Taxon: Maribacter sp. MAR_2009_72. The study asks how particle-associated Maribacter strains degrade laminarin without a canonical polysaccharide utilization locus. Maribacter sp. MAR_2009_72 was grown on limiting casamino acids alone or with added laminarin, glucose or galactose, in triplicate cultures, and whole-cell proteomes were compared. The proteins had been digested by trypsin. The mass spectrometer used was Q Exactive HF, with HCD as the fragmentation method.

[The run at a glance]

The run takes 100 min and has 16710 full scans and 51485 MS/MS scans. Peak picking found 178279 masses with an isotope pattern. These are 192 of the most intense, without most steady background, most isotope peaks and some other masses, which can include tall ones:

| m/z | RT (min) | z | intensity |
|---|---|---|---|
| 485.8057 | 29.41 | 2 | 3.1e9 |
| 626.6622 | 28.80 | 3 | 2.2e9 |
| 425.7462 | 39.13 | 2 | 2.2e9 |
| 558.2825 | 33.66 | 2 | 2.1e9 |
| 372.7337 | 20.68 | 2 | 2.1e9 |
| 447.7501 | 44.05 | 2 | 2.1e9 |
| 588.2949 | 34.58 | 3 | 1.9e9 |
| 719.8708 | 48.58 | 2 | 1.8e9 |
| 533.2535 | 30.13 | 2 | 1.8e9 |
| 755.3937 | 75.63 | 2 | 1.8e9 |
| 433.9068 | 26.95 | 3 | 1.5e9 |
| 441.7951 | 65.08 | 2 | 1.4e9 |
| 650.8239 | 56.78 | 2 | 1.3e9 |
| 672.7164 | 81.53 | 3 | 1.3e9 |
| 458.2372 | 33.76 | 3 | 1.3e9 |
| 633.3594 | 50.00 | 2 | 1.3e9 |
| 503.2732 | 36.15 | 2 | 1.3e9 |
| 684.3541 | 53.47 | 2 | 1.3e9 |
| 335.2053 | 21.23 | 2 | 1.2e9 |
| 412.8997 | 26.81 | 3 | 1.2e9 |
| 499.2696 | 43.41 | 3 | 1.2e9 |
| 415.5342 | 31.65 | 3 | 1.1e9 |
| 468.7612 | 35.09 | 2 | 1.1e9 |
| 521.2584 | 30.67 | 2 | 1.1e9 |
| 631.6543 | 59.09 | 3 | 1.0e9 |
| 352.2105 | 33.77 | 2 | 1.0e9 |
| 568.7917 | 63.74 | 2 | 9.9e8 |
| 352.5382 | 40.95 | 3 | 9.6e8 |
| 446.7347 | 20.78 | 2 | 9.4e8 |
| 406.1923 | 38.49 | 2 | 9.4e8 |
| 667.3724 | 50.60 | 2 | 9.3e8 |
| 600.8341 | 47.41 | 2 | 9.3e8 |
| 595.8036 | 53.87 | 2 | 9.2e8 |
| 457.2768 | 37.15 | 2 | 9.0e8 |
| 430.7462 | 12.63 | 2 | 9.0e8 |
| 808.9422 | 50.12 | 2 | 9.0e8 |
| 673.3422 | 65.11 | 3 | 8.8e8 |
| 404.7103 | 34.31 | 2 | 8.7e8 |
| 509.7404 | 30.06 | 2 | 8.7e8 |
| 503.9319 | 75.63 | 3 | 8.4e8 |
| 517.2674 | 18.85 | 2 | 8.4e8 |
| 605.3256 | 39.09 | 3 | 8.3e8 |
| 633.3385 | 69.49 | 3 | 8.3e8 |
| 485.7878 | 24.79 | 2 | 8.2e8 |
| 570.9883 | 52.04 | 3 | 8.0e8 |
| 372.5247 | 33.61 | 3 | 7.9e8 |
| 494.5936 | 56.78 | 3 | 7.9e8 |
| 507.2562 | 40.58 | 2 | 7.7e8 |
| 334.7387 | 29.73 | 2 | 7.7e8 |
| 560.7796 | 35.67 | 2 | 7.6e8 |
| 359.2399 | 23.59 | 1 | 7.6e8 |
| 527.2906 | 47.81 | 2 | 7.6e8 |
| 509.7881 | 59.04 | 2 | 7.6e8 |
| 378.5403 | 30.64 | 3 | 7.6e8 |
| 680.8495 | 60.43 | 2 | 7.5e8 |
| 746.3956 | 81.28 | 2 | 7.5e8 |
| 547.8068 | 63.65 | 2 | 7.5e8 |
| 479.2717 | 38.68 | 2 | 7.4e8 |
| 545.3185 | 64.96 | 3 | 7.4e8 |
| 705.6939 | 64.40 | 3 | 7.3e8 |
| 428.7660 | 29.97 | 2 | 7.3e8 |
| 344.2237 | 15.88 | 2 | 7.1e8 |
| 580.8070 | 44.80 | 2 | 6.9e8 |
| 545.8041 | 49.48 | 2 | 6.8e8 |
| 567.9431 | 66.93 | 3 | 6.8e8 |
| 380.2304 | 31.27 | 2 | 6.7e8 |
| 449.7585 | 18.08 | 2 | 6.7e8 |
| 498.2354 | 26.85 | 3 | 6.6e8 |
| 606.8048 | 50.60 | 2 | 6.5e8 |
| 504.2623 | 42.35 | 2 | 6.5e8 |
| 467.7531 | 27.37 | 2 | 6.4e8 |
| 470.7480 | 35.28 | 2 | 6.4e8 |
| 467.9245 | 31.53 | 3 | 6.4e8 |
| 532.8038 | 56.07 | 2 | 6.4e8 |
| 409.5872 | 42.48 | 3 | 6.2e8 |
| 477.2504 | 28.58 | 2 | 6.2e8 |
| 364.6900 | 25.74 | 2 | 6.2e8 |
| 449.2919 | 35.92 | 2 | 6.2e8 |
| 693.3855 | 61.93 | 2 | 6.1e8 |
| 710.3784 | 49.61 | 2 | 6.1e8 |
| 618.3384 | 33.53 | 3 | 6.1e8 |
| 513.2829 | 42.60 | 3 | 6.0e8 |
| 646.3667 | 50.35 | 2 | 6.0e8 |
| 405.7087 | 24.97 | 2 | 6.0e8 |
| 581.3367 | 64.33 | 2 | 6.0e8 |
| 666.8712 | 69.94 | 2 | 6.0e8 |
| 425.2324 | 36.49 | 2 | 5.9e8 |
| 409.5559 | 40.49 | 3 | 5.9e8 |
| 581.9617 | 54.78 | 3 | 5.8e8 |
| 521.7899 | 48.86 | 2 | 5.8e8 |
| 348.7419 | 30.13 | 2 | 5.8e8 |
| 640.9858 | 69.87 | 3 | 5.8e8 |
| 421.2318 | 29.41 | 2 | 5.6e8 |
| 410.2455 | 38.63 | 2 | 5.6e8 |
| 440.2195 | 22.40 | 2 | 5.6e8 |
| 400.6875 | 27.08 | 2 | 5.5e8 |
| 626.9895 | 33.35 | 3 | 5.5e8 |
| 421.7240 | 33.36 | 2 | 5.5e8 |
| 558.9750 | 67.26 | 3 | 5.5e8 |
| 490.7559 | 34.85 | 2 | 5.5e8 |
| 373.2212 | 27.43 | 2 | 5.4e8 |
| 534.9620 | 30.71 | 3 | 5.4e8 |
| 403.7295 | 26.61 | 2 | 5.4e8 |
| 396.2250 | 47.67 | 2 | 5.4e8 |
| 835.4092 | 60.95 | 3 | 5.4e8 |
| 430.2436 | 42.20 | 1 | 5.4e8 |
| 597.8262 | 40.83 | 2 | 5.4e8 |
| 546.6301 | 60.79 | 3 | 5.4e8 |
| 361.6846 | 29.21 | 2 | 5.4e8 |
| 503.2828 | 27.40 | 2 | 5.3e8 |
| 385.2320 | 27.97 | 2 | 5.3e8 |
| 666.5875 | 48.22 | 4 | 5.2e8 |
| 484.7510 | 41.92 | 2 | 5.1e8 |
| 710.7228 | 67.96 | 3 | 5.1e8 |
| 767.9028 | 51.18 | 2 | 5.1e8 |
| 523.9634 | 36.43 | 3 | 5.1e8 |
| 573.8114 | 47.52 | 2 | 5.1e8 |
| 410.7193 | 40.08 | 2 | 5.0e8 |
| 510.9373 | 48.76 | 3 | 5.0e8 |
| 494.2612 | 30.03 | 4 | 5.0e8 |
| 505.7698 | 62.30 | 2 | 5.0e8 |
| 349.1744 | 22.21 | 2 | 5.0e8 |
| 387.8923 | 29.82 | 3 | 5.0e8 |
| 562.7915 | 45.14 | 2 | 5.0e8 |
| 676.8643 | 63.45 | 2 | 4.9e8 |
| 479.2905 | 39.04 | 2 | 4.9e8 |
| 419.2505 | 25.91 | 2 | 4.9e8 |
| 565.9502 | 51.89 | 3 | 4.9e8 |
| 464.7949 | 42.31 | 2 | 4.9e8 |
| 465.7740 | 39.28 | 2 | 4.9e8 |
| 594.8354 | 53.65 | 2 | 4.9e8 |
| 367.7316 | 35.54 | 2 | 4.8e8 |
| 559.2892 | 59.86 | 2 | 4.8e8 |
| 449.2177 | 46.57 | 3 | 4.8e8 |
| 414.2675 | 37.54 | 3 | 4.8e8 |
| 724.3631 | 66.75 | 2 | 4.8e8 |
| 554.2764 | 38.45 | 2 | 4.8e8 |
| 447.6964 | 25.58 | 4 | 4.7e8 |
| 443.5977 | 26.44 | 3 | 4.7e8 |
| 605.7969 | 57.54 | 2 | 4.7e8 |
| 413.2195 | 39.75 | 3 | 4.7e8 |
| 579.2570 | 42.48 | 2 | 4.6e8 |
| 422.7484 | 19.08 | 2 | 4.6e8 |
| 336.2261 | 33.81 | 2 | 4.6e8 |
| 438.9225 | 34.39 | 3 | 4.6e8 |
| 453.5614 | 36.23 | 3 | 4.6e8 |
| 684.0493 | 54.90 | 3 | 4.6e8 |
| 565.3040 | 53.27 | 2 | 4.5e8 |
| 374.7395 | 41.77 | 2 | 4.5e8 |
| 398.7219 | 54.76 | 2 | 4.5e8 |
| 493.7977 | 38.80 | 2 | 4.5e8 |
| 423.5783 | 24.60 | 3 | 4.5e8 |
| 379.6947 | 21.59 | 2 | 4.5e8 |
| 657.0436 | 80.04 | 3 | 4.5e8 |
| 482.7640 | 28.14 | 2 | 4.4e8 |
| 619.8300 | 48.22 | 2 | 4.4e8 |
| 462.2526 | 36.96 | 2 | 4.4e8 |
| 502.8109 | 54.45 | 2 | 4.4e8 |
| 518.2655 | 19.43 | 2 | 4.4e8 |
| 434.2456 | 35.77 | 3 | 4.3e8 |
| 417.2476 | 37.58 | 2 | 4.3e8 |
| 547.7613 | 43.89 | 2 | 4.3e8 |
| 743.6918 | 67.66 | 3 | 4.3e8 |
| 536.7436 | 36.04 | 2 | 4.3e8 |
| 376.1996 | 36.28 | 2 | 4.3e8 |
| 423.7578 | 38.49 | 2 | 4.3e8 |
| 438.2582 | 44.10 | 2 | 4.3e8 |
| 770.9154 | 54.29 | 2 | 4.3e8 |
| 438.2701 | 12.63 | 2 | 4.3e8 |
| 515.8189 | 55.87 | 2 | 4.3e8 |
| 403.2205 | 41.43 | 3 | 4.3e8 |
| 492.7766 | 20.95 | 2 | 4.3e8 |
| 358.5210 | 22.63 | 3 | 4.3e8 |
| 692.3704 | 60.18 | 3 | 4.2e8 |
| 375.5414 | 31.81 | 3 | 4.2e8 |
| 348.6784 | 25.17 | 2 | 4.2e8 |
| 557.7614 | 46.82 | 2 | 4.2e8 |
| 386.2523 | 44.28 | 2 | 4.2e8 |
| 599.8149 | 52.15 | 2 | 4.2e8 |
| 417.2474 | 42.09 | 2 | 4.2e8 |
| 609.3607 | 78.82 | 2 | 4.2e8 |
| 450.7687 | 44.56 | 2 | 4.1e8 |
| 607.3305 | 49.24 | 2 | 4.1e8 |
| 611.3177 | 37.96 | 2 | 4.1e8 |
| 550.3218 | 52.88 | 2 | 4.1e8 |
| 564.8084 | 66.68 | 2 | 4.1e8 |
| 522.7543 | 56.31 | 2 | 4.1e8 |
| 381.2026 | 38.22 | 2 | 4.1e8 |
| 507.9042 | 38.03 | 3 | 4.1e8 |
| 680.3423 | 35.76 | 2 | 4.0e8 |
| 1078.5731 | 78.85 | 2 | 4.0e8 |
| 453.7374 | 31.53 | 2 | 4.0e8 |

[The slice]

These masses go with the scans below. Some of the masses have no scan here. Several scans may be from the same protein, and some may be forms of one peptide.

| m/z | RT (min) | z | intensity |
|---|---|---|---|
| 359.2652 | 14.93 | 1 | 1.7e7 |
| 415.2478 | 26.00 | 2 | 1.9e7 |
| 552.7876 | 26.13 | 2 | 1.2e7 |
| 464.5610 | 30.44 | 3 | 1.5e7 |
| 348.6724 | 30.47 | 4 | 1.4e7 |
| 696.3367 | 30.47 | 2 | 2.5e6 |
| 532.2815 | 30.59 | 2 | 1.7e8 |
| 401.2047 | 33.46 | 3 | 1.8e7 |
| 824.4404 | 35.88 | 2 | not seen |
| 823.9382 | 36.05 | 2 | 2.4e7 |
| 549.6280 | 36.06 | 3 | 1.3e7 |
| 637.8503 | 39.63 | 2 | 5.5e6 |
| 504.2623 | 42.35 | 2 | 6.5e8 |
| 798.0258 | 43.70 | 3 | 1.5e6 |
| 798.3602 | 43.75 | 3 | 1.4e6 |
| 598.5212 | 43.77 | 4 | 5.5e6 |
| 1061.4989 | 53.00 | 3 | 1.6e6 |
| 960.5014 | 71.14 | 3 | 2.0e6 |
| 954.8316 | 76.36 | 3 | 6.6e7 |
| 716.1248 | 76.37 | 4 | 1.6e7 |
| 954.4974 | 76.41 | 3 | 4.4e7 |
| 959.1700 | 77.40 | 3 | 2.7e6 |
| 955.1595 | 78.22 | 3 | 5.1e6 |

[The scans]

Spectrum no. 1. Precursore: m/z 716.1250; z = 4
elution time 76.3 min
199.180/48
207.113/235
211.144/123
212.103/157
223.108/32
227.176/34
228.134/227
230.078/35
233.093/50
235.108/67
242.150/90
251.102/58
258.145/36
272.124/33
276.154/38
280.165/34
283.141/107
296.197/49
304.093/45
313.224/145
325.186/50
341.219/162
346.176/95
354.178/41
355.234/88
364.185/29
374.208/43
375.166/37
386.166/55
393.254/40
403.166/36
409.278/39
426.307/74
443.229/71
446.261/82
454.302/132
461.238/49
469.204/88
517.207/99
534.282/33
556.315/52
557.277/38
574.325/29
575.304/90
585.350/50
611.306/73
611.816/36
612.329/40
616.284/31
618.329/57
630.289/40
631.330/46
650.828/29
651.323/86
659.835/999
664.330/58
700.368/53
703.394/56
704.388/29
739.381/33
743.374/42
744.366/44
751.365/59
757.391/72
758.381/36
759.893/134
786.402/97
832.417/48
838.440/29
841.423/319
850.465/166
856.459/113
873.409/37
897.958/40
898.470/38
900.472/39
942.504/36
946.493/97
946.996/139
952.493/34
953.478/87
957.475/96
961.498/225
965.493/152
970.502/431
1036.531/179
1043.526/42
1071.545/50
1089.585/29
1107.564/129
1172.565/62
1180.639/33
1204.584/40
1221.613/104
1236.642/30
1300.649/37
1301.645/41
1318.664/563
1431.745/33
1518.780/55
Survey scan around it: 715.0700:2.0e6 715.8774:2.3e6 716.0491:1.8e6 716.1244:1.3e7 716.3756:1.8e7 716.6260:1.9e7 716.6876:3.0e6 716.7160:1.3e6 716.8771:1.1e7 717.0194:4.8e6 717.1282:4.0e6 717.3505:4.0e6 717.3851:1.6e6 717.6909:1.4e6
Ranking:
  VGALIMDGVNPLYSLPNAADFKEGLEK: 99%
Ions assigned: 199.180 = internal LI-CO | 211.144 = internal PL | 212.103 = internal NP | 223.108 = internal YS-CO | 227.176 = internal LI | 228.134 = b3 | 233.093 = internal YS-H2O | 242.150 = internal GAL | 251.102 = internal YS | 258.145 = y2-H2O | 272.124 = internal DGV | 276.154 = y2 | 283.141 = internal PNA | 304.093 = internal MDG | 313.224 = a4 | 325.186 = internal NPL | 341.219 = b4 | 346.176 = internal LYS-H2O | 354.178 = internal PNAA | 355.234 = internal GALI | 364.185 = internal LYS | 374.208 = internal PLY | 386.166 = internal DGVN | 403.166 = internal MDGV | 426.307 = a5 | 446.261 = y4 | 454.302 = b5 | 461.238 = internal PLYS | 469.204 = internal PNAAD | 574.325 = internal PLYSL | 575.304 = y5 | 611.306 = y11 2+ | 631.330 = y17 3+ | 650.828 = y12-H2O 2+ | 651.323 = y12-NH3 2+ | 659.835 = y12 2+ | 700.368 = b7 | 703.394 = y6 | 739.381 = b8-H2O | 757.391 = b8 | 759.893 = y14 2+ | 832.417 = y15-H2O 2+ | 838.440 = b9-H2O | 841.423 = y15 2+ | 850.465 = y7 | 856.459 = b9 | 942.504 = a10 | 946.493 = y17 2+ | 946.996 = y17 2+ M+1 | 952.493 = b10-H2O | 953.478 = b10-NH3 | 965.493 = y8 | 970.502 = b10 | 1036.531 = y9 | 1107.564 = y10 | 1180.639 = b12 | 1204.584 = y22 2+ | 1221.613 = y11 | 1300.649 = y12-H2O | 1301.645 = y12-NH3 | 1318.664 = y12 | 1431.745 = y13 | 1518.780 = y14

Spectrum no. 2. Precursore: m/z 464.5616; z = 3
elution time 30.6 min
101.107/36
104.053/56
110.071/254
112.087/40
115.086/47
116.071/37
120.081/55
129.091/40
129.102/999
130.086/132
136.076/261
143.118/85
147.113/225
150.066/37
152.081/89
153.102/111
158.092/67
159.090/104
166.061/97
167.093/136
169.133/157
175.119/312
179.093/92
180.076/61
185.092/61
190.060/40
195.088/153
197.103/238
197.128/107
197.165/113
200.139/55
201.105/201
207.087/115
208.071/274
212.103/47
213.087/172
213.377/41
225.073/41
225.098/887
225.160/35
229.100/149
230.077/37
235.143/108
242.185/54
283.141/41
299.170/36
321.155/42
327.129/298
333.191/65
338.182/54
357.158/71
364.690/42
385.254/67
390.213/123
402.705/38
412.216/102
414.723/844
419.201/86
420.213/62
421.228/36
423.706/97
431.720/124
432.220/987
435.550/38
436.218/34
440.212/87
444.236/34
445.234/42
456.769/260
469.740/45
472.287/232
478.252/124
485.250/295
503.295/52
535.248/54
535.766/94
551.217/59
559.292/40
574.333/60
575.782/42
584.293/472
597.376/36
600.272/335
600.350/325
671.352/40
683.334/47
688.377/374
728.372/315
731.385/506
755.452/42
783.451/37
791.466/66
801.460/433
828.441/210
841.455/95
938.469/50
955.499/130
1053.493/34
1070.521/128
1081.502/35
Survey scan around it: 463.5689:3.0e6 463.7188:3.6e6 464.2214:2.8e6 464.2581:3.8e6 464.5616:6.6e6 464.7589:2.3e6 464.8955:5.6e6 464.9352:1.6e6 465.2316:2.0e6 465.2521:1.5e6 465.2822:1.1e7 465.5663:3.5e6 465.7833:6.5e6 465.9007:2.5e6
Ranking:
  SHPDNLKDFYR: 99%
Protein: SusC/RagA family TonB-linked outer membrane protein (CJ263_07995, A0A223V4V8, Maribacter cobaltidurans)
Ions assigned: 101.107 = K immonium | 110.071 = H immonium | 112.087 = R-NH3 immonium | 120.081 = F immonium | 136.076 = Y immonium | 158.092 = y1-NH3 | 175.119 = y1 | 197.103 = a2 | 207.087 = b2-H2O | 225.098 = b2 | 321.155 = y2-NH3 | 327.129 = internal PDN | 338.182 = y2 | 364.690 = y5 2+ | 421.228 = y6 2+ | 435.550 = y10 3+ | 440.212 = internal PDNL | 469.740 = y7-NH3 2+ | 478.252 = y7 2+ | 485.250 = y3 | 535.766 = y8 2+ | 551.217 = b5 | 575.782 = y9-NH3 2+ | 584.293 = y9 2+ | 600.272 = y4 | 683.334 = internal PDNLKD | 728.372 = y5 | 841.455 = y6 | 938.469 = y7-NH3 | 955.499 = y7 | 1053.493 = y8-NH3 | 1070.521 = y8

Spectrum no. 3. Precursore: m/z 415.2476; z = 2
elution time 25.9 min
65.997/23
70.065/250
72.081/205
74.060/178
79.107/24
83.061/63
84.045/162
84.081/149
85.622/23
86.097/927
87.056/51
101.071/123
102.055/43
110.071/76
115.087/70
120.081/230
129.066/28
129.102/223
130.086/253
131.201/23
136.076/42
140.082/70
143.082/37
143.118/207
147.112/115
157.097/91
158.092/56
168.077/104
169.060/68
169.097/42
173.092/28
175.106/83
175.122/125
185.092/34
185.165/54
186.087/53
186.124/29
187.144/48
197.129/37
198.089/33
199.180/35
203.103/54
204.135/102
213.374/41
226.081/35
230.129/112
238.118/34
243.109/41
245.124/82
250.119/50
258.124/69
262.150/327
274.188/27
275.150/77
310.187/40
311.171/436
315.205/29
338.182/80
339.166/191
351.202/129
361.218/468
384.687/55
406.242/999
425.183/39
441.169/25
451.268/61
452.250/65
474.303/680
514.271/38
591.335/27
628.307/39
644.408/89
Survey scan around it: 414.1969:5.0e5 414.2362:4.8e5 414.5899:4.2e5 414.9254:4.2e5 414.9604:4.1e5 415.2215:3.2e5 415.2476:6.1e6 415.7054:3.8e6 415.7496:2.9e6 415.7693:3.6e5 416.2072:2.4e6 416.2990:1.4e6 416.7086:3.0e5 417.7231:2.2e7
Ranking:
  QGGILVSR: 85%
  QGGIIVSR: 15%
Protein: SusC/RagA family TonB-linked outer membrane protein (CJ263_07995, A0A223V4V8, Maribacter cobaltidurans)
Ions assigned for the leading candidate: 72.081 = V immonium | 84.045 = Q-NH3 immonium | 86.097 = L/I immonium | 101.071 = a1 | 158.092 = a2 | 168.077 = b2-H2O | 169.060 = b2-NH3 | 186.087 = b2 | 226.081 = b3-NH3 | 243.109 = b3 | 245.124 = y2-NH3 | 262.150 = y2 | 338.182 = b4-H2O | 339.166 = b4-NH3 | 361.218 = y3 | 406.242 = precursor-H2O 2+ | 451.268 = b5-H2O | 452.250 = b5-NH3 | 474.303 = y4 | 644.408 = y6

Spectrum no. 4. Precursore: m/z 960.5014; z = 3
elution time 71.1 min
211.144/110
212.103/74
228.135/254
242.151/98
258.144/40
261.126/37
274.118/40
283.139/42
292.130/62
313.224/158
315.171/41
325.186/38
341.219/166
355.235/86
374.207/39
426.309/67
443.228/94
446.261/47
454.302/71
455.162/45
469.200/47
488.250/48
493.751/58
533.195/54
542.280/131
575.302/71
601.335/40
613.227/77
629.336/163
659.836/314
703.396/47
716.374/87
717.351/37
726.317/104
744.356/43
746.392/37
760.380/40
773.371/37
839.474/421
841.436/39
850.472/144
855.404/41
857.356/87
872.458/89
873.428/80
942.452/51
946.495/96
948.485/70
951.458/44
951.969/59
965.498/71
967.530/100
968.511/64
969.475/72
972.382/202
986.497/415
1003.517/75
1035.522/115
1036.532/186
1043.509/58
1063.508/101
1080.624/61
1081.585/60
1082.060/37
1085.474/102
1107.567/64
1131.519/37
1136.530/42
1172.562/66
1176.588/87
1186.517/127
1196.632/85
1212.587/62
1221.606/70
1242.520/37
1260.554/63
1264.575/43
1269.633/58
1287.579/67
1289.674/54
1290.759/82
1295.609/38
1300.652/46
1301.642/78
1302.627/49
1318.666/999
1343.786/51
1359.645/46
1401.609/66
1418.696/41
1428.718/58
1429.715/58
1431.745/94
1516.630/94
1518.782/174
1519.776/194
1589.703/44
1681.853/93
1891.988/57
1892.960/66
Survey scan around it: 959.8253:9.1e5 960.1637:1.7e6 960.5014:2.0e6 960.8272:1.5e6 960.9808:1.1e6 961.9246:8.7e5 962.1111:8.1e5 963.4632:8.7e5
Ranking:
  VGALIM[Oxidation]DGVNPLYSLPNAADFKEGLEK at M+2: 99%
Ions assigned: 211.144 = internal PL | 212.103 = internal NP | 228.135 = b3 | 242.151 = internal GAL | 258.144 = y2-H2O | 261.126 = internal IM[Oxidation] | 283.139 = internal PNA | 313.224 = a4 | 325.186 = internal NPL | 341.219 = b4 | 355.235 = internal GALI | 374.207 = internal PLY | 426.309 = a5 | 446.261 = y4 | 454.302 = b5 | 488.250 = internal NPLY | 575.302 = y5 | 601.335 = b6 | 659.836 = y12 2+ | 703.396 = y6 | 716.374 = b7 | 841.436 = y15 2+ | 850.472 = y7 | 872.458 = b9 | 946.495 = y17 2+ | 948.485 = y8-NH3 | 965.498 = y8 | 969.475 = b10-NH3 | 986.497 = b10 | 1003.517 = y18 2+ | 1036.532 = y9 | 1107.567 = y10 | 1196.632 = b12 | 1212.587 = y22 2+ | 1221.606 = y11 | 1300.652 = y12-H2O | 1318.666 = y12 | 1428.718 = b14-H2O | 1429.715 = b14-NH3 | 1431.745 = y13 | 1518.782 = y14 | 1519.776 = y14 M+1 | 1681.853 = y15 | 1891.988 = y17

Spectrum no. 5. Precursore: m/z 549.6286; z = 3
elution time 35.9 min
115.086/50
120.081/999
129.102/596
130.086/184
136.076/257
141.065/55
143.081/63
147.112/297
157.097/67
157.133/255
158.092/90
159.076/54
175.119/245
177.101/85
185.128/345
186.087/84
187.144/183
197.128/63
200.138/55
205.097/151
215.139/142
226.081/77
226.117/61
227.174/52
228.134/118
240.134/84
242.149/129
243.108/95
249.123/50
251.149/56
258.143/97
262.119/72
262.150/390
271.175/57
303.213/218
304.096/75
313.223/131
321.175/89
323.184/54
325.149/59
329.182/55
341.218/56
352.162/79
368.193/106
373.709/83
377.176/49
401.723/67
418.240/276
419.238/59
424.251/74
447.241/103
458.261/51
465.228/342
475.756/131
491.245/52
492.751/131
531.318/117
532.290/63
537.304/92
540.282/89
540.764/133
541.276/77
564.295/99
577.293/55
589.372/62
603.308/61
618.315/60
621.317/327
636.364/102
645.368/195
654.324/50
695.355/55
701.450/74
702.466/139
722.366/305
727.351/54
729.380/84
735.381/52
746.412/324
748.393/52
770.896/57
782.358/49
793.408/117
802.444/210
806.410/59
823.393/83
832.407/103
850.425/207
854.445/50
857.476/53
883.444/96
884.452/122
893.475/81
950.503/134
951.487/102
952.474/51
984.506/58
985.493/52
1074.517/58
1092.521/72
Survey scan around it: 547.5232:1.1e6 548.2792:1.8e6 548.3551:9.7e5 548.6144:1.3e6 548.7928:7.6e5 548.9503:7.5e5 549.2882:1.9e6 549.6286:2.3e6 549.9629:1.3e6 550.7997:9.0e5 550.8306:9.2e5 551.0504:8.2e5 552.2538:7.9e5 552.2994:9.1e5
Ranking:
  LAGVTINQGATGVGSSSK: 99%
Protein: a variant or close relative of SusC/RagA family TonB-linked outer membrane protein (CJ263_07995, A0A223V4V8, Maribacter cobaltidurans)
Ions assigned: 129.102 = y1-H2O | 130.086 = y1-NH3 | 147.112 = y1 | 157.133 = a2 | 185.128 = b2 | 228.134 = internal AGV | 240.134 = internal GVT-H2O | 242.149 = b3 | 258.143 = internal GVT | 313.223 = a4 | 321.175 = y3 | 329.182 = internal TIN | 341.218 = b4 | 424.251 = b5-H2O | 465.228 = y5 | 564.295 = y6 | 603.308 = y13 2+ | 621.317 = y7 | 722.366 = y8 | 793.408 = y9 | 832.407 = y10-H2O | 850.425 = y10 | 1074.517 = y12-H2O | 1092.521 = y12

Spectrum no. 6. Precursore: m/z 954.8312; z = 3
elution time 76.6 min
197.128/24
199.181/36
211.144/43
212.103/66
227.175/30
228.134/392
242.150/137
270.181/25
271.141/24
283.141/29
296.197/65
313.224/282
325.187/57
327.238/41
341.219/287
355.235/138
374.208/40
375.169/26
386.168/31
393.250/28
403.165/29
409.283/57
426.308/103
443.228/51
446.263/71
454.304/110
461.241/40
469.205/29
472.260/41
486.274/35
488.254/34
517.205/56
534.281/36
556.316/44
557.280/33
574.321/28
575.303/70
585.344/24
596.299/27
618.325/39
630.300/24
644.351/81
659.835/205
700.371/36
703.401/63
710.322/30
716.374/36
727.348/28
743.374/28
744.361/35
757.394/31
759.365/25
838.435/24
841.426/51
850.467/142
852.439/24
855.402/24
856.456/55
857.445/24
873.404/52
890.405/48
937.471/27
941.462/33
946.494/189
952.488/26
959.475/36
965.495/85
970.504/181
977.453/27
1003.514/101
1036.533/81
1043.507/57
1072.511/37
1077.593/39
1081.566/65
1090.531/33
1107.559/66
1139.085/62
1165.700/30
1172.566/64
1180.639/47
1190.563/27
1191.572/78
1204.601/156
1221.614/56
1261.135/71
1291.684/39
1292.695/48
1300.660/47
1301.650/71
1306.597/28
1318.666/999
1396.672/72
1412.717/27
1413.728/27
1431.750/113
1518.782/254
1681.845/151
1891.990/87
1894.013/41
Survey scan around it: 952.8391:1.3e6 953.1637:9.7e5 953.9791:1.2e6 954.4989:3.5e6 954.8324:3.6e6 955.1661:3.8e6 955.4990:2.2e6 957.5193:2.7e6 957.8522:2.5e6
Ranking:
  VGALIMDGVNPLYSLPNAADFKEGLEK at M+1: 99%
Ions assigned: 199.181 = internal LI-CO | 211.144 = internal PL | 212.103 = internal NP | 227.175 = internal LI | 228.134 = b3 | 242.150 = internal GAL | 271.141 = internal GVN | 283.141 = internal PNA | 313.224 = a4 | 325.187 = internal NPL | 341.219 = b4 | 355.235 = internal GALI | 374.208 = internal PLY | 386.168 = internal DGVN | 403.165 = internal MDGV | 426.308 = a5 | 446.263 = y4 | 454.304 = b5 | 461.241 = internal PLYS | 469.205 = internal PNAAD | 488.254 = internal NPLY | 574.321 = internal PLYSL | 575.303 = y5 | 585.344 = b6 | 659.835 = y12 2+ | 700.371 = b7 | 703.401 = y6 | 716.374 = y13 2+ | 757.394 = b8 | 841.426 = y15 2+ | 850.467 = y7 | 856.456 = b9 | 946.494 = y17 2+ | 952.488 = b10-H2O | 965.495 = y8 | 970.504 = b10 | 1003.514 = y18 2+ | 1036.533 = y9 | 1081.566 = y20 2+ | 1107.559 = y10 | 1139.085 = y21 2+ | 1180.639 = b12 | 1204.601 = y22 2+ | 1221.614 = y11 | 1261.135 = y23 2+ | 1300.660 = y12-H2O | 1301.650 = y12-NH3 | 1318.666 = y12 | 1412.717 = b14-H2O | 1413.728 = b14-H2O M+1 | 1431.750 = y13 | 1518.782 = y14 | 1681.845 = y15 | 1891.990 = y17

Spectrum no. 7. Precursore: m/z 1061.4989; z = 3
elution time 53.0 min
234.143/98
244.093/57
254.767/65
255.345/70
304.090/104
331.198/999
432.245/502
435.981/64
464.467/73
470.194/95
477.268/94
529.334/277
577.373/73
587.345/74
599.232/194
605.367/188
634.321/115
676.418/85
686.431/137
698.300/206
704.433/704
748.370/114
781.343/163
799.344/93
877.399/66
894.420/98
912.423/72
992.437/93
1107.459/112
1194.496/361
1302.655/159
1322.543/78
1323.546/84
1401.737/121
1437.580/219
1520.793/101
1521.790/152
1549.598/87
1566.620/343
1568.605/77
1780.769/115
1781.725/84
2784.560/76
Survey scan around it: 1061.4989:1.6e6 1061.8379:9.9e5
Ranking:
  KVYTIVPENEEVTIEDQSDDENAMTPSK at M+1: 99%
Ions assigned: 234.143 = y2 | 244.093 = internal EN | 331.198 = y3 | 432.245 = y4 | 477.268 = internal VYTI | 577.373 = a5 | 599.232 = internal PENEE | 605.367 = b5 | 634.321 = y6 | 686.431 = b6-H2O | 698.300 = internal PENEEV | 704.433 = b6 | 748.370 = y7 | 877.399 = y8 | 992.437 = y9 | 1107.459 = y10 | 1194.496 = y11 | 1302.655 = b11 | 1322.543 = y12 | 1323.546 = y12 M+1 | 1401.737 = b12 | 1437.580 = y13 | 1549.598 = y14-NH3 | 1566.620 = y14 | 1780.769 = y16

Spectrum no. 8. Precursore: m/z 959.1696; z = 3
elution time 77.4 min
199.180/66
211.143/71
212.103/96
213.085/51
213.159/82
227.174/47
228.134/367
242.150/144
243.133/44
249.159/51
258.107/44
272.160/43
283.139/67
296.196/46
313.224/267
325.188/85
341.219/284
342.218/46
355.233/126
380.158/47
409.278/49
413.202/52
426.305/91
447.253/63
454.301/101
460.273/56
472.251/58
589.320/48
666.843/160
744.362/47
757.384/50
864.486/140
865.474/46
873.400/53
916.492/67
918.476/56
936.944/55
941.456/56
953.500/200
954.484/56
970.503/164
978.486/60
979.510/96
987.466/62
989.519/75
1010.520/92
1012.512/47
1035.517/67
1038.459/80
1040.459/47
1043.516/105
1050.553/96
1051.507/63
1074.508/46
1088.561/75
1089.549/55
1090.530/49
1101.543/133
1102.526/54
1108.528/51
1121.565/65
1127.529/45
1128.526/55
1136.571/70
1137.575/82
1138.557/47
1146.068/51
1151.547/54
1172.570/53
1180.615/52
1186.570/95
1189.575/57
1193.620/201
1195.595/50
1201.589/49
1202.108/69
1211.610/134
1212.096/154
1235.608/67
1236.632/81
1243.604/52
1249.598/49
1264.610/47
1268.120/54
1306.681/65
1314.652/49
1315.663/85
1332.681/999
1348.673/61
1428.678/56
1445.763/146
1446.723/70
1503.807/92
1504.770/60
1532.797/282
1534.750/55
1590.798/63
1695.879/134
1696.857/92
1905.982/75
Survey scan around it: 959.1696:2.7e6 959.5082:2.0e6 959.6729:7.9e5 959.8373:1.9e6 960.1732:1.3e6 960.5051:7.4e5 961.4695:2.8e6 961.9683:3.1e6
Relative to scan 1, the neutral mass is about 14.02 Da heavier. Recurring here: scan 1's b3, b4, b5, b8 and b10. Shifted by that mass: that scan's y4 to 460.273, y5 to 589.320, y7 to 864.486, y8 to 979.510, y9 to 1050.553.
Ranking:
  VGALIMDGVNPLYSLPNAADFKEGLE[Methyl]K: 90%
Ions assigned: 199.180 = internal LI-CO | 211.143 = internal PL | 212.103 = internal NP | 227.174 = internal LI | 228.134 = b3 | 242.150 = internal GAL | 258.107 = internal AAD | 272.160 = y2-H2O | 283.139 = internal PNA | 313.224 = a4 | 325.188 = internal NPL | 341.219 = b4 | 355.233 = internal GALI | 426.305 = a5 | 454.301 = b5 | 460.273 = y4 | 589.320 = y5 | 666.843 = y12 2+ | 757.384 = b8 | 864.486 = y7 | 953.500 = y17 2+ | 970.503 = b10 | 979.510 = y8 | 1010.520 = y18 2+ | 1050.553 = y9 | 1088.561 = y20 2+ | 1121.565 = y10 | 1137.575 = y21-NH3 2+ | 1146.068 = y21 2+ | 1211.610 = y22 2+ | 1235.608 = y11 | 1268.120 = y23 2+ | 1314.652 = y12-H2O | 1315.663 = y12-NH3 | 1332.681 = y12 | 1445.763 = y13 | 1532.797 = y14 | 1695.879 = y15 | 1905.982 = y17

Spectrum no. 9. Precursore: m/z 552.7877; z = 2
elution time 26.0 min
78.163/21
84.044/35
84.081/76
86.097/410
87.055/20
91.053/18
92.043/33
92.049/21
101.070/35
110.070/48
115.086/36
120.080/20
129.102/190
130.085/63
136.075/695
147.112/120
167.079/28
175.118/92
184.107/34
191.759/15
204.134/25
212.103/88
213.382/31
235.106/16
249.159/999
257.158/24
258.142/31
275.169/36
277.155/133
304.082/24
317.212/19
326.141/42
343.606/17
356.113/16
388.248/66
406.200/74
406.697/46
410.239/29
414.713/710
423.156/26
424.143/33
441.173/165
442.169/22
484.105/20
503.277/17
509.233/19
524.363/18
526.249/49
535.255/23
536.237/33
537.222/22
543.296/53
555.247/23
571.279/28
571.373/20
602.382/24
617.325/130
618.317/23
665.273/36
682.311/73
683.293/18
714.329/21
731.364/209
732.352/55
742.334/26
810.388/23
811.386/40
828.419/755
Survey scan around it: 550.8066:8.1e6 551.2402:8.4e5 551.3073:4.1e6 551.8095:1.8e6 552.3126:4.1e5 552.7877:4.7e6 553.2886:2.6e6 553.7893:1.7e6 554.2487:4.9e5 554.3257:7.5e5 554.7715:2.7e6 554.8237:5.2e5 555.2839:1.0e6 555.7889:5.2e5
Ranking:
  YIPNNDLQK: 99%
Protein: SusC/RagA family TonB-linked outer membrane protein (CJ263_07995, A0A223V4V8, Maribacter cobaltidurans)
Ions assigned: 84.044 = Q-NH3 immonium | 84.081 = K-NH3 immonium | 86.097 = L/I immonium | 87.055 = N immonium | 101.070 = Q immonium | 129.102 = y1-H2O | 130.085 = y1-NH3 | 136.075 = Y immonium | 147.112 = y1 | 184.107 = internal PN-CO | 212.103 = internal PN | 249.159 = a2 | 257.158 = y2-H2O | 258.142 = y2-NH3 | 275.169 = y2 | 277.155 = b2 | 388.248 = y3 | 406.200 = y7-NH3 2+ | 414.713 = y7 2+ | 441.173 = internal PNND | 503.277 = y4 | 617.325 = y5 | 682.311 = internal PNNDLQ | 714.329 = y6-NH3 | 731.364 = y6 | 811.386 = y7-NH3 | 828.419 = y7

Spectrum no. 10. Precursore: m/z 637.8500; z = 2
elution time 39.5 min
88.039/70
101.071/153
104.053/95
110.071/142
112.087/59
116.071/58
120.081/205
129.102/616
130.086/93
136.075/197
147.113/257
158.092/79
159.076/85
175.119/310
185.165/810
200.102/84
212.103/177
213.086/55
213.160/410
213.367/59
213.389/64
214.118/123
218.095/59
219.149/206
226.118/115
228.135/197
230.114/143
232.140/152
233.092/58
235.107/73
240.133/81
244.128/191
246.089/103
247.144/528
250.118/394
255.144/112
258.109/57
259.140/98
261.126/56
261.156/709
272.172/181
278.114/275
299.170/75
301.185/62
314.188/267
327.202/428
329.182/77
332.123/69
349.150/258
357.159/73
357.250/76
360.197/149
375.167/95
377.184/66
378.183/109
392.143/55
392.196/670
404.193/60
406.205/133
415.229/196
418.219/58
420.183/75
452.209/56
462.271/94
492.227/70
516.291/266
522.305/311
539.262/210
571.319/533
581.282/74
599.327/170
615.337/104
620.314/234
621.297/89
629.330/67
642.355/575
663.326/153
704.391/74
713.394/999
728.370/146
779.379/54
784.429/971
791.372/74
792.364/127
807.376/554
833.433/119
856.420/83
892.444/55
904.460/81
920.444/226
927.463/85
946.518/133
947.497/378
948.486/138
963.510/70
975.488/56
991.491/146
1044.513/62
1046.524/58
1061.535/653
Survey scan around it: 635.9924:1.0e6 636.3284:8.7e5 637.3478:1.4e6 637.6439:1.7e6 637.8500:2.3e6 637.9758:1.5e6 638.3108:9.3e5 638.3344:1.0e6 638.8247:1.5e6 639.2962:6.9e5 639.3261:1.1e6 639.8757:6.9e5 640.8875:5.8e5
Ranking:
  ASAVIEGTVSVNK: 90%
Ions assigned: 129.102 = y1-H2O | 130.086 = y1-NH3 | 147.113 = y1 | 159.076 = b2 | 212.103 = b3-H2O | 230.114 = b3 | 244.128 = y2-NH3 | 261.156 = y2 | 301.185 = a4 | 329.182 = b4 | 629.330 = precursor-NH3 2+ | 704.391 = y7 | 833.433 = y8 | 946.518 = y9

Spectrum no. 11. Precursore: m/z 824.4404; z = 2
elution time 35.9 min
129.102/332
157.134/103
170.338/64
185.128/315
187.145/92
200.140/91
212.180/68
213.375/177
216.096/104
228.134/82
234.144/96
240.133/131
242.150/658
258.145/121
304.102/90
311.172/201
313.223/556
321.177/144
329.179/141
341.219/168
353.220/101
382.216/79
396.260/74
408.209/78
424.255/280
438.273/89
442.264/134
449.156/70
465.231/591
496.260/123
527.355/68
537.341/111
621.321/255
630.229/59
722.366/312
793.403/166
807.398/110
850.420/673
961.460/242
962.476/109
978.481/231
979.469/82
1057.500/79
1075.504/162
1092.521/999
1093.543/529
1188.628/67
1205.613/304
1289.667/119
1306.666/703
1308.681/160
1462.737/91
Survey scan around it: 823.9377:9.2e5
Ranking:
  LAGVTINQGATGVGSSSK at M+1: 99%
Protein: a variant or close relative of SusC/RagA family TonB-linked outer membrane protein (CJ263_07995, A0A223V4V8, Maribacter cobaltidurans)
Ions assigned: 129.102 = y1-H2O | 157.134 = a2 | 185.128 = b2 | 200.140 = internal IN-CO | 228.134 = internal IN | 234.144 = y2 | 240.133 = internal GVT-H2O | 242.150 = b3 | 258.145 = internal GVT | 311.172 = internal TIN-H2O | 313.223 = a4 | 321.177 = y3 | 329.179 = internal TIN | 341.219 = b4 | 408.209 = y4 | 424.255 = b5-H2O | 442.264 = b5 | 465.231 = y5 | 537.341 = b6-H2O | 621.321 = y7 | 722.366 = y8 | 793.403 = y9 | 850.420 = y10 | 961.460 = y11-NH3 | 978.481 = y11 | 1075.504 = y12-NH3 | 1092.521 = y12 | 1205.613 = y13 | 1306.666 = y14 | 1308.681 = b15-H2O | 1462.737 = y16

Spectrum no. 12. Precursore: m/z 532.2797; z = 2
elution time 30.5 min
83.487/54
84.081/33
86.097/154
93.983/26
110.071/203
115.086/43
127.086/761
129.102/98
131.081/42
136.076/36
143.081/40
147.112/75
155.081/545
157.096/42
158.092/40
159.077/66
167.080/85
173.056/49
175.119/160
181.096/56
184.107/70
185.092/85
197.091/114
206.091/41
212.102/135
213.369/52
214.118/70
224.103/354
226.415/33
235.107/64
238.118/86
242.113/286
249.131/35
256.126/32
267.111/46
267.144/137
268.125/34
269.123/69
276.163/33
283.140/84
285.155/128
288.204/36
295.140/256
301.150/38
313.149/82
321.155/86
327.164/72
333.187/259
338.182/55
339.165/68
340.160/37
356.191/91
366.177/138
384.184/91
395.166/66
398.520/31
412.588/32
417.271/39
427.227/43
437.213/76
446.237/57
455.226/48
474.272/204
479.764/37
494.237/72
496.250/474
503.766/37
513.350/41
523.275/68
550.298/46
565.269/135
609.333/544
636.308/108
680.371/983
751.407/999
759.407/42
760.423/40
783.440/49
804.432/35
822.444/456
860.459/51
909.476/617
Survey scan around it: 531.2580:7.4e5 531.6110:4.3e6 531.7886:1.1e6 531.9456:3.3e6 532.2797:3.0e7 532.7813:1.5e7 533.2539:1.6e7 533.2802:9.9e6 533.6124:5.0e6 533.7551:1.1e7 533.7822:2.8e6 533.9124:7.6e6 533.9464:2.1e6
Ranking:
  GPSAAALYGTR: 99%
Protein: SusC/RagA family TonB-linked outer membrane protein (CJ263_07995, A0A223V4V8, Maribacter cobaltidurans)
Ions assigned: 86.097 = L/I immonium | 115.086 = internal AA-CO | 127.086 = a2 | 131.081 = internal SA-CO | 136.076 = Y immonium | 143.081 = internal AA | 155.081 = b2 | 157.096 = internal PS-CO | 158.092 = y1-NH3 | 159.077 = internal SA | 167.080 = internal PS-H2O | 175.119 = y1 | 185.092 = internal PS | 214.118 = a3 | 224.103 = b3-H2O | 238.118 = internal PSA-H2O | 242.113 = b3 | 256.126 = internal PSA | 276.163 = y2 | 285.155 = a4 | 295.140 = b4-H2O | 301.150 = internal SAAA | 313.149 = b4 | 327.164 = internal PSAA | 333.187 = y3 | 356.191 = a5 | 366.177 = b5-H2O | 384.184 = b5 | 427.227 = a6 | 437.213 = b6-H2O | 446.237 = y9-H2O 2+ | 455.226 = b6 | 496.250 = y4 | 503.766 = y10 2+ | 523.275 = precursor-H2O 2+ | 550.298 = b7-H2O | 609.333 = y5 | 680.371 = y6 | 751.407 = y7 | 804.432 = y8-H2O | 822.444 = y8 | 909.476 = y9

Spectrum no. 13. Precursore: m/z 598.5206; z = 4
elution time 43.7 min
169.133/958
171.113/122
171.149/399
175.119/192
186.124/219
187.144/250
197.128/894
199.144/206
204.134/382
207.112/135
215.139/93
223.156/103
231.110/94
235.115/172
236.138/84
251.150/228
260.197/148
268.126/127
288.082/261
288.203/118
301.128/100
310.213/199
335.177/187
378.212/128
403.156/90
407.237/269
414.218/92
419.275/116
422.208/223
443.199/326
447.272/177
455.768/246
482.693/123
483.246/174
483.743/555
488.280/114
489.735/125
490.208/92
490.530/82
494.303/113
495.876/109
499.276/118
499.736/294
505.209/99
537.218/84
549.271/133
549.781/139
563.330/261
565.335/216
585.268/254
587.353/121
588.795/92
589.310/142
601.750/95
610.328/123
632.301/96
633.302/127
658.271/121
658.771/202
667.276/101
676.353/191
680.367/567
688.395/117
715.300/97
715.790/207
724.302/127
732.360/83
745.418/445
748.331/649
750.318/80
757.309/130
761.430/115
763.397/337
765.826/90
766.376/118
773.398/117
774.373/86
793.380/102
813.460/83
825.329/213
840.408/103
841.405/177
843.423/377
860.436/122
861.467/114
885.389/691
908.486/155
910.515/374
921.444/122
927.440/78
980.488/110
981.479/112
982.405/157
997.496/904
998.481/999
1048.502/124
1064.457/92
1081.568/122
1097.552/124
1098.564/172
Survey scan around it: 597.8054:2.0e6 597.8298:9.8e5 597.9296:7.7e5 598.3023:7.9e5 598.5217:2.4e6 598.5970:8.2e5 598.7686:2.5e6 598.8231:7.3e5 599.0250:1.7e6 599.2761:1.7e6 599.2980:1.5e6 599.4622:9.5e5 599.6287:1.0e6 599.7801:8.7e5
Ranking:
  QFYDRNHEENNTYDASFLK: 90%
Protein: SusC/RagA family TonB-linked outer membrane protein (CJ263_07995, A0A223V4V8, Maribacter cobaltidurans)
Ions assigned: 204.134 = y3 2+ | 260.197 = y2 | 422.208 = y7 2+ | 494.303 = y4 | 537.218 = b8-NH3 2+ | 565.335 = y5 | 601.750 = b9-NH3 2+ | 658.271 = b10-H2O 2+ | 658.771 = b10-NH3 2+ | 667.276 = b10 2+ | 680.367 = y6 | 715.300 = b11-H2O 2+ | 715.790 = b11-NH3 2+ | 724.302 = b11 2+ | 765.826 = b12-H2O 2+ | 843.423 = y7 | 927.440 = y8-NH3

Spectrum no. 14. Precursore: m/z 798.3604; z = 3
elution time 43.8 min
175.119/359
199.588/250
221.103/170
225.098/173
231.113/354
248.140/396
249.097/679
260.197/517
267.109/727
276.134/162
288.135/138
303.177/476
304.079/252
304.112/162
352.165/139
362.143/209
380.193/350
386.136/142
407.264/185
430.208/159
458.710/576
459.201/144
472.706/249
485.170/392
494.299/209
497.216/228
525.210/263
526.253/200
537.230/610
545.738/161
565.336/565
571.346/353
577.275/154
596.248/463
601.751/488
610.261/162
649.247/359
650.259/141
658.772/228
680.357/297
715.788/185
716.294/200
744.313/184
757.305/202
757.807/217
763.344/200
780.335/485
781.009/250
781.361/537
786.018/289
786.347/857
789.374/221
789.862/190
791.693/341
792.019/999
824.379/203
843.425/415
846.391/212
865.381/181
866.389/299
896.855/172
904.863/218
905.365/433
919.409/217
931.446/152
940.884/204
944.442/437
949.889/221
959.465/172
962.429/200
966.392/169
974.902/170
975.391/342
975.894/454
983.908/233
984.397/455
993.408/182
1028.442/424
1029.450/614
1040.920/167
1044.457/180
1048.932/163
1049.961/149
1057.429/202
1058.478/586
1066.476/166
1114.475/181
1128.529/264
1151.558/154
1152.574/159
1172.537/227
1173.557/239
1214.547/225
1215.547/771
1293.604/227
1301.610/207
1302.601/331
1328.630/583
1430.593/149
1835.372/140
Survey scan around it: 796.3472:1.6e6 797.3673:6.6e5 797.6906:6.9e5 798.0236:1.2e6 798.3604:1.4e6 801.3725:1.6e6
Ranking:
  QFYDRNHEENNTYDASFLK at M+2: 85%
  QFYDRNHEEN[Deamidated]NTYDASFLK at M+1: 5%
Protein: SusC/RagA family TonB-linked outer membrane protein (CJ263_07995, A0A223V4V8, Maribacter cobaltidurans)
Ions assigned for the leading candidate: 248.140 = a2 | 260.197 = y2 | 276.134 = b2 | 407.264 = y3 | 472.706 = b7-NH3 2+ | 494.299 = y4 | 537.230 = b8-NH3 2+ | 545.738 = b8 2+ | 565.336 = y5 | 601.751 = b9-NH3 2+ | 610.261 = b9 2+ | 658.772 = b10-NH3 2+ | 680.357 = y6 | 715.788 = b11-NH3 2+ | 716.294 = b11-NH3 2+ M+1 | 791.693 = precursor-H2O 3+ | 792.019 = precursor-NH3 3+ | 824.379 = b6 | 843.425 = y7 | 904.863 = b14-H2O 2+ | 905.365 = b14-NH3 2+ | 919.409 = y15 2+ | 940.884 = b15-NH3 2+ | 983.908 = b16-H2O 2+ | 984.397 = b16-NH3 2+ | 1049.961 = y17-NH3 2+ | 1057.429 = b17-H2O 2+ | 1058.478 = y17 2+ | 1114.475 = b18-NH3 2+ | 1172.537 = y10 | 1301.610 = y11 | 1430.593 = b11-NH3

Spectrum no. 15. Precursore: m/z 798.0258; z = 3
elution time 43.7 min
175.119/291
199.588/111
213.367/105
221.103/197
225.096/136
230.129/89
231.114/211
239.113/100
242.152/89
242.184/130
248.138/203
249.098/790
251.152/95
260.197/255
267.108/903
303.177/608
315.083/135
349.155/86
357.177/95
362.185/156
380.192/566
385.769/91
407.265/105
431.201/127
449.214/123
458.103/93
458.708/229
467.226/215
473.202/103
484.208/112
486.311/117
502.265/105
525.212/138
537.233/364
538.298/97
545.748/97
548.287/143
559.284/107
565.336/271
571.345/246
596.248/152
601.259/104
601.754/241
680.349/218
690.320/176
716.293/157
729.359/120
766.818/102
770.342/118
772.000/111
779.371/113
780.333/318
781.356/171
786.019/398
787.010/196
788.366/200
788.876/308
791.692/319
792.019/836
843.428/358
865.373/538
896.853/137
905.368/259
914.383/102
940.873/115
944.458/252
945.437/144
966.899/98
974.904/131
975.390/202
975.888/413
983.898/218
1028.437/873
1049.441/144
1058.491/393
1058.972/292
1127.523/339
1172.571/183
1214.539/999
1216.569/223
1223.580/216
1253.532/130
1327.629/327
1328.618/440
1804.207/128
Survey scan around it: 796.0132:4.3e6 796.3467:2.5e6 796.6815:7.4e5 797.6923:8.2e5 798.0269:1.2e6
Ranking:
  QFYDRNHEENNTYDASFLK at M+1: 90%
Protein: SusC/RagA family TonB-linked outer membrane protein (CJ263_07995, A0A223V4V8, Maribacter cobaltidurans)
Ions assigned: 248.138 = a2 | 260.197 = y2 | 407.265 = y3 | 537.233 = b8-NH3 2+ | 545.748 = b8 2+ | 565.336 = y5 | 601.259 = b9-H2O 2+ | 601.754 = b9-NH3 2+ | 680.349 = y6 | 791.692 = precursor-H2O 3+ | 792.019 = precursor-NH3 3+ | 843.428 = y7 | 905.368 = b14-NH3 2+ | 940.873 = b15-NH3 2+ | 944.458 = y8 | 983.898 = b16-H2O 2+ | 1058.491 = y17 2+ | 1172.571 = y10

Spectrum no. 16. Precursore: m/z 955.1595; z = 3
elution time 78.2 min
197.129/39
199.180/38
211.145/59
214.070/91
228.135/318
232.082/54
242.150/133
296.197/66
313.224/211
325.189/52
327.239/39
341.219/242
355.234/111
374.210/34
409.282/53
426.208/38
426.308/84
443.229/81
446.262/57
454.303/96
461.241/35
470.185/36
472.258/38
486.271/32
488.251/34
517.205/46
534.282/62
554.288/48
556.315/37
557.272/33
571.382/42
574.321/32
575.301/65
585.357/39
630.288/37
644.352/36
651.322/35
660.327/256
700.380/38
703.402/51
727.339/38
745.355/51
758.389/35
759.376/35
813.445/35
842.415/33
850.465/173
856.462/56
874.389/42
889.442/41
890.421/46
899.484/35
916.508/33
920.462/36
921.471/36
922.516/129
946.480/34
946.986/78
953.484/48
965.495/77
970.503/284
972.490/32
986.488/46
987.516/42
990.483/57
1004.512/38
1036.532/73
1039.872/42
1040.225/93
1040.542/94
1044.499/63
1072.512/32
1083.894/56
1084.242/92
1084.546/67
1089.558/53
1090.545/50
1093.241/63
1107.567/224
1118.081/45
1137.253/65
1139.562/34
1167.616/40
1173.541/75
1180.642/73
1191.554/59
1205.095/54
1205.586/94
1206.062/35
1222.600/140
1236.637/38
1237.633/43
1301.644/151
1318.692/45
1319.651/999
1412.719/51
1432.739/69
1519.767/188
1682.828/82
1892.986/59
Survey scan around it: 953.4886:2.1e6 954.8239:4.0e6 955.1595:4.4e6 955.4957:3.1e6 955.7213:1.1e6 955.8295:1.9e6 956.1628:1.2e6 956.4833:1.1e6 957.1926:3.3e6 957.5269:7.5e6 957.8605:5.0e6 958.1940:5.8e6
Ranking:
  VGALIMDGVNPLYSLPN[Deamidated]AADFKEGLEK at M+1: 90%
Ions assigned: 211.145 = internal PL | 228.135 = b3 | 242.150 = internal GAL | 313.224 = a4 | 325.189 = internal NPL | 341.219 = b4 | 355.234 = internal GALI | 374.210 = internal PLY | 426.308 = a5 | 446.262 = y4 | 454.303 = b5 | 461.241 = internal PLYS | 488.251 = internal NPLY | 554.288 = y10 2+ | 574.321 = internal PLYSL | 575.301 = y5 | 651.322 = y12-H2O 2+ | 660.327 = y12 2+ | 703.402 = y6 | 850.465 = y7 | 856.462 = b9 | 946.986 = y17 2+ | 953.484 = b10-NH3 | 965.495 = y8 | 970.503 = b10 | 1036.532 = y9 | 1089.558 = y10-H2O | 1090.545 = y10-NH3 | 1107.567 = y10 | 1139.562 = y21 2+ | 1180.642 = b12 | 1205.095 = y22 2+ | 1205.586 = y22 2+ M+1 | 1222.600 = y11 | 1301.644 = y12-H2O | 1319.651 = y12 | 1412.719 = b14-H2O | 1432.739 = y13 | 1519.767 = y14 | 1682.828 = y15

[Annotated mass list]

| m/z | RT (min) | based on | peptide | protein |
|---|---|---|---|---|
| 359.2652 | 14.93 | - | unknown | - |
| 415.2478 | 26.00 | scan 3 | QGGILVSR | SusC/RagA family TonB-linked outer membrane protein (A0A223V4V8) |
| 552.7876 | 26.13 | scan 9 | YIPNNDLQK | SusC/RagA family TonB-linked outer membrane protein (A0A223V4V8) |
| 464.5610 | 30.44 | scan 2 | SHPDNLKDFYR | SusC/RagA family TonB-linked outer membrane protein (A0A223V4V8) |
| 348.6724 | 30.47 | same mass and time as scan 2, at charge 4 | SHPDNLKDFYR | SusC/RagA family TonB-linked outer membrane protein (A0A223V4V8) |
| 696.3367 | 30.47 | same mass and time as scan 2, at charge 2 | SHPDNLKDFYR | SusC/RagA family TonB-linked outer membrane protein (A0A223V4V8) |
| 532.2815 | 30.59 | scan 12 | GPSAAALYGTR | SusC/RagA family TonB-linked outer membrane protein (A0A223V4V8) |
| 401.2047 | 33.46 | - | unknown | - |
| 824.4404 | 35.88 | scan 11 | LAGVTINQGATGVGSSSK at M+1 | a variant or close relative of SusC/RagA family TonB-linked outer membrane protein (A0A223V4V8) |
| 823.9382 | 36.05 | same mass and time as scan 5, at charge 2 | LAGVTINQGATGVGSSSK | a variant or close relative of SusC/RagA family TonB-linked outer membrane protein (A0A223V4V8) |
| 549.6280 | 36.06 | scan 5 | LAGVTINQGATGVGSSSK | a variant or close relative of SusC/RagA family TonB-linked outer membrane protein (A0A223V4V8) |
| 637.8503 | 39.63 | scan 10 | ASAVIEGTVSVNK | - |
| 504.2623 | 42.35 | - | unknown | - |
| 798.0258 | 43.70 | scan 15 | QFYDRNHEENNTYDASFLK at M+1 | SusC/RagA family TonB-linked outer membrane protein (A0A223V4V8) |
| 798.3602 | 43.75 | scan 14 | QFYDRNHEENNTYDASFLK at M+2 | SusC/RagA family TonB-linked outer membrane protein (A0A223V4V8) |
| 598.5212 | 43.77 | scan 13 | QFYDRNHEENNTYDASFLK | SusC/RagA family TonB-linked outer membrane protein (A0A223V4V8) |
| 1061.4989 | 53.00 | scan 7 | KVYTIVPENEEVTIEDQSDDENAMTPSK at M+1 | - |
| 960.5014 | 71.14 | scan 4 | VGALIM[Oxidation]DGVNPLYSLPNAADFKEGLEK at M+2 | - |
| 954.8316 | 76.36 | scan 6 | VGALIMDGVNPLYSLPNAADFKEGLEK at M+1 | - |
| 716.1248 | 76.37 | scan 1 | VGALIMDGVNPLYSLPNAADFKEGLEK | - |
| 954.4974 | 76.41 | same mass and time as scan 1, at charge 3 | VGALIMDGVNPLYSLPNAADFKEGLEK | - |
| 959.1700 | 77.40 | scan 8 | VGALIMDGVNPLYSLPNAADFKEGLE[Methyl]K | - |
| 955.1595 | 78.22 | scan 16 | VGALIMDGVNPLYSLPN[Deamidated]AADFKEGLEK at M+1 | - |

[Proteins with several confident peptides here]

- Scans 2, 3, 5, 9, 11, 12, 13, 14 and 15: 6 peptides of SusC/RagA family TonB-linked outer membrane protein (CJ263_07995, A0A223V4V8, Maribacter cobaltidurans) or of its close relatives.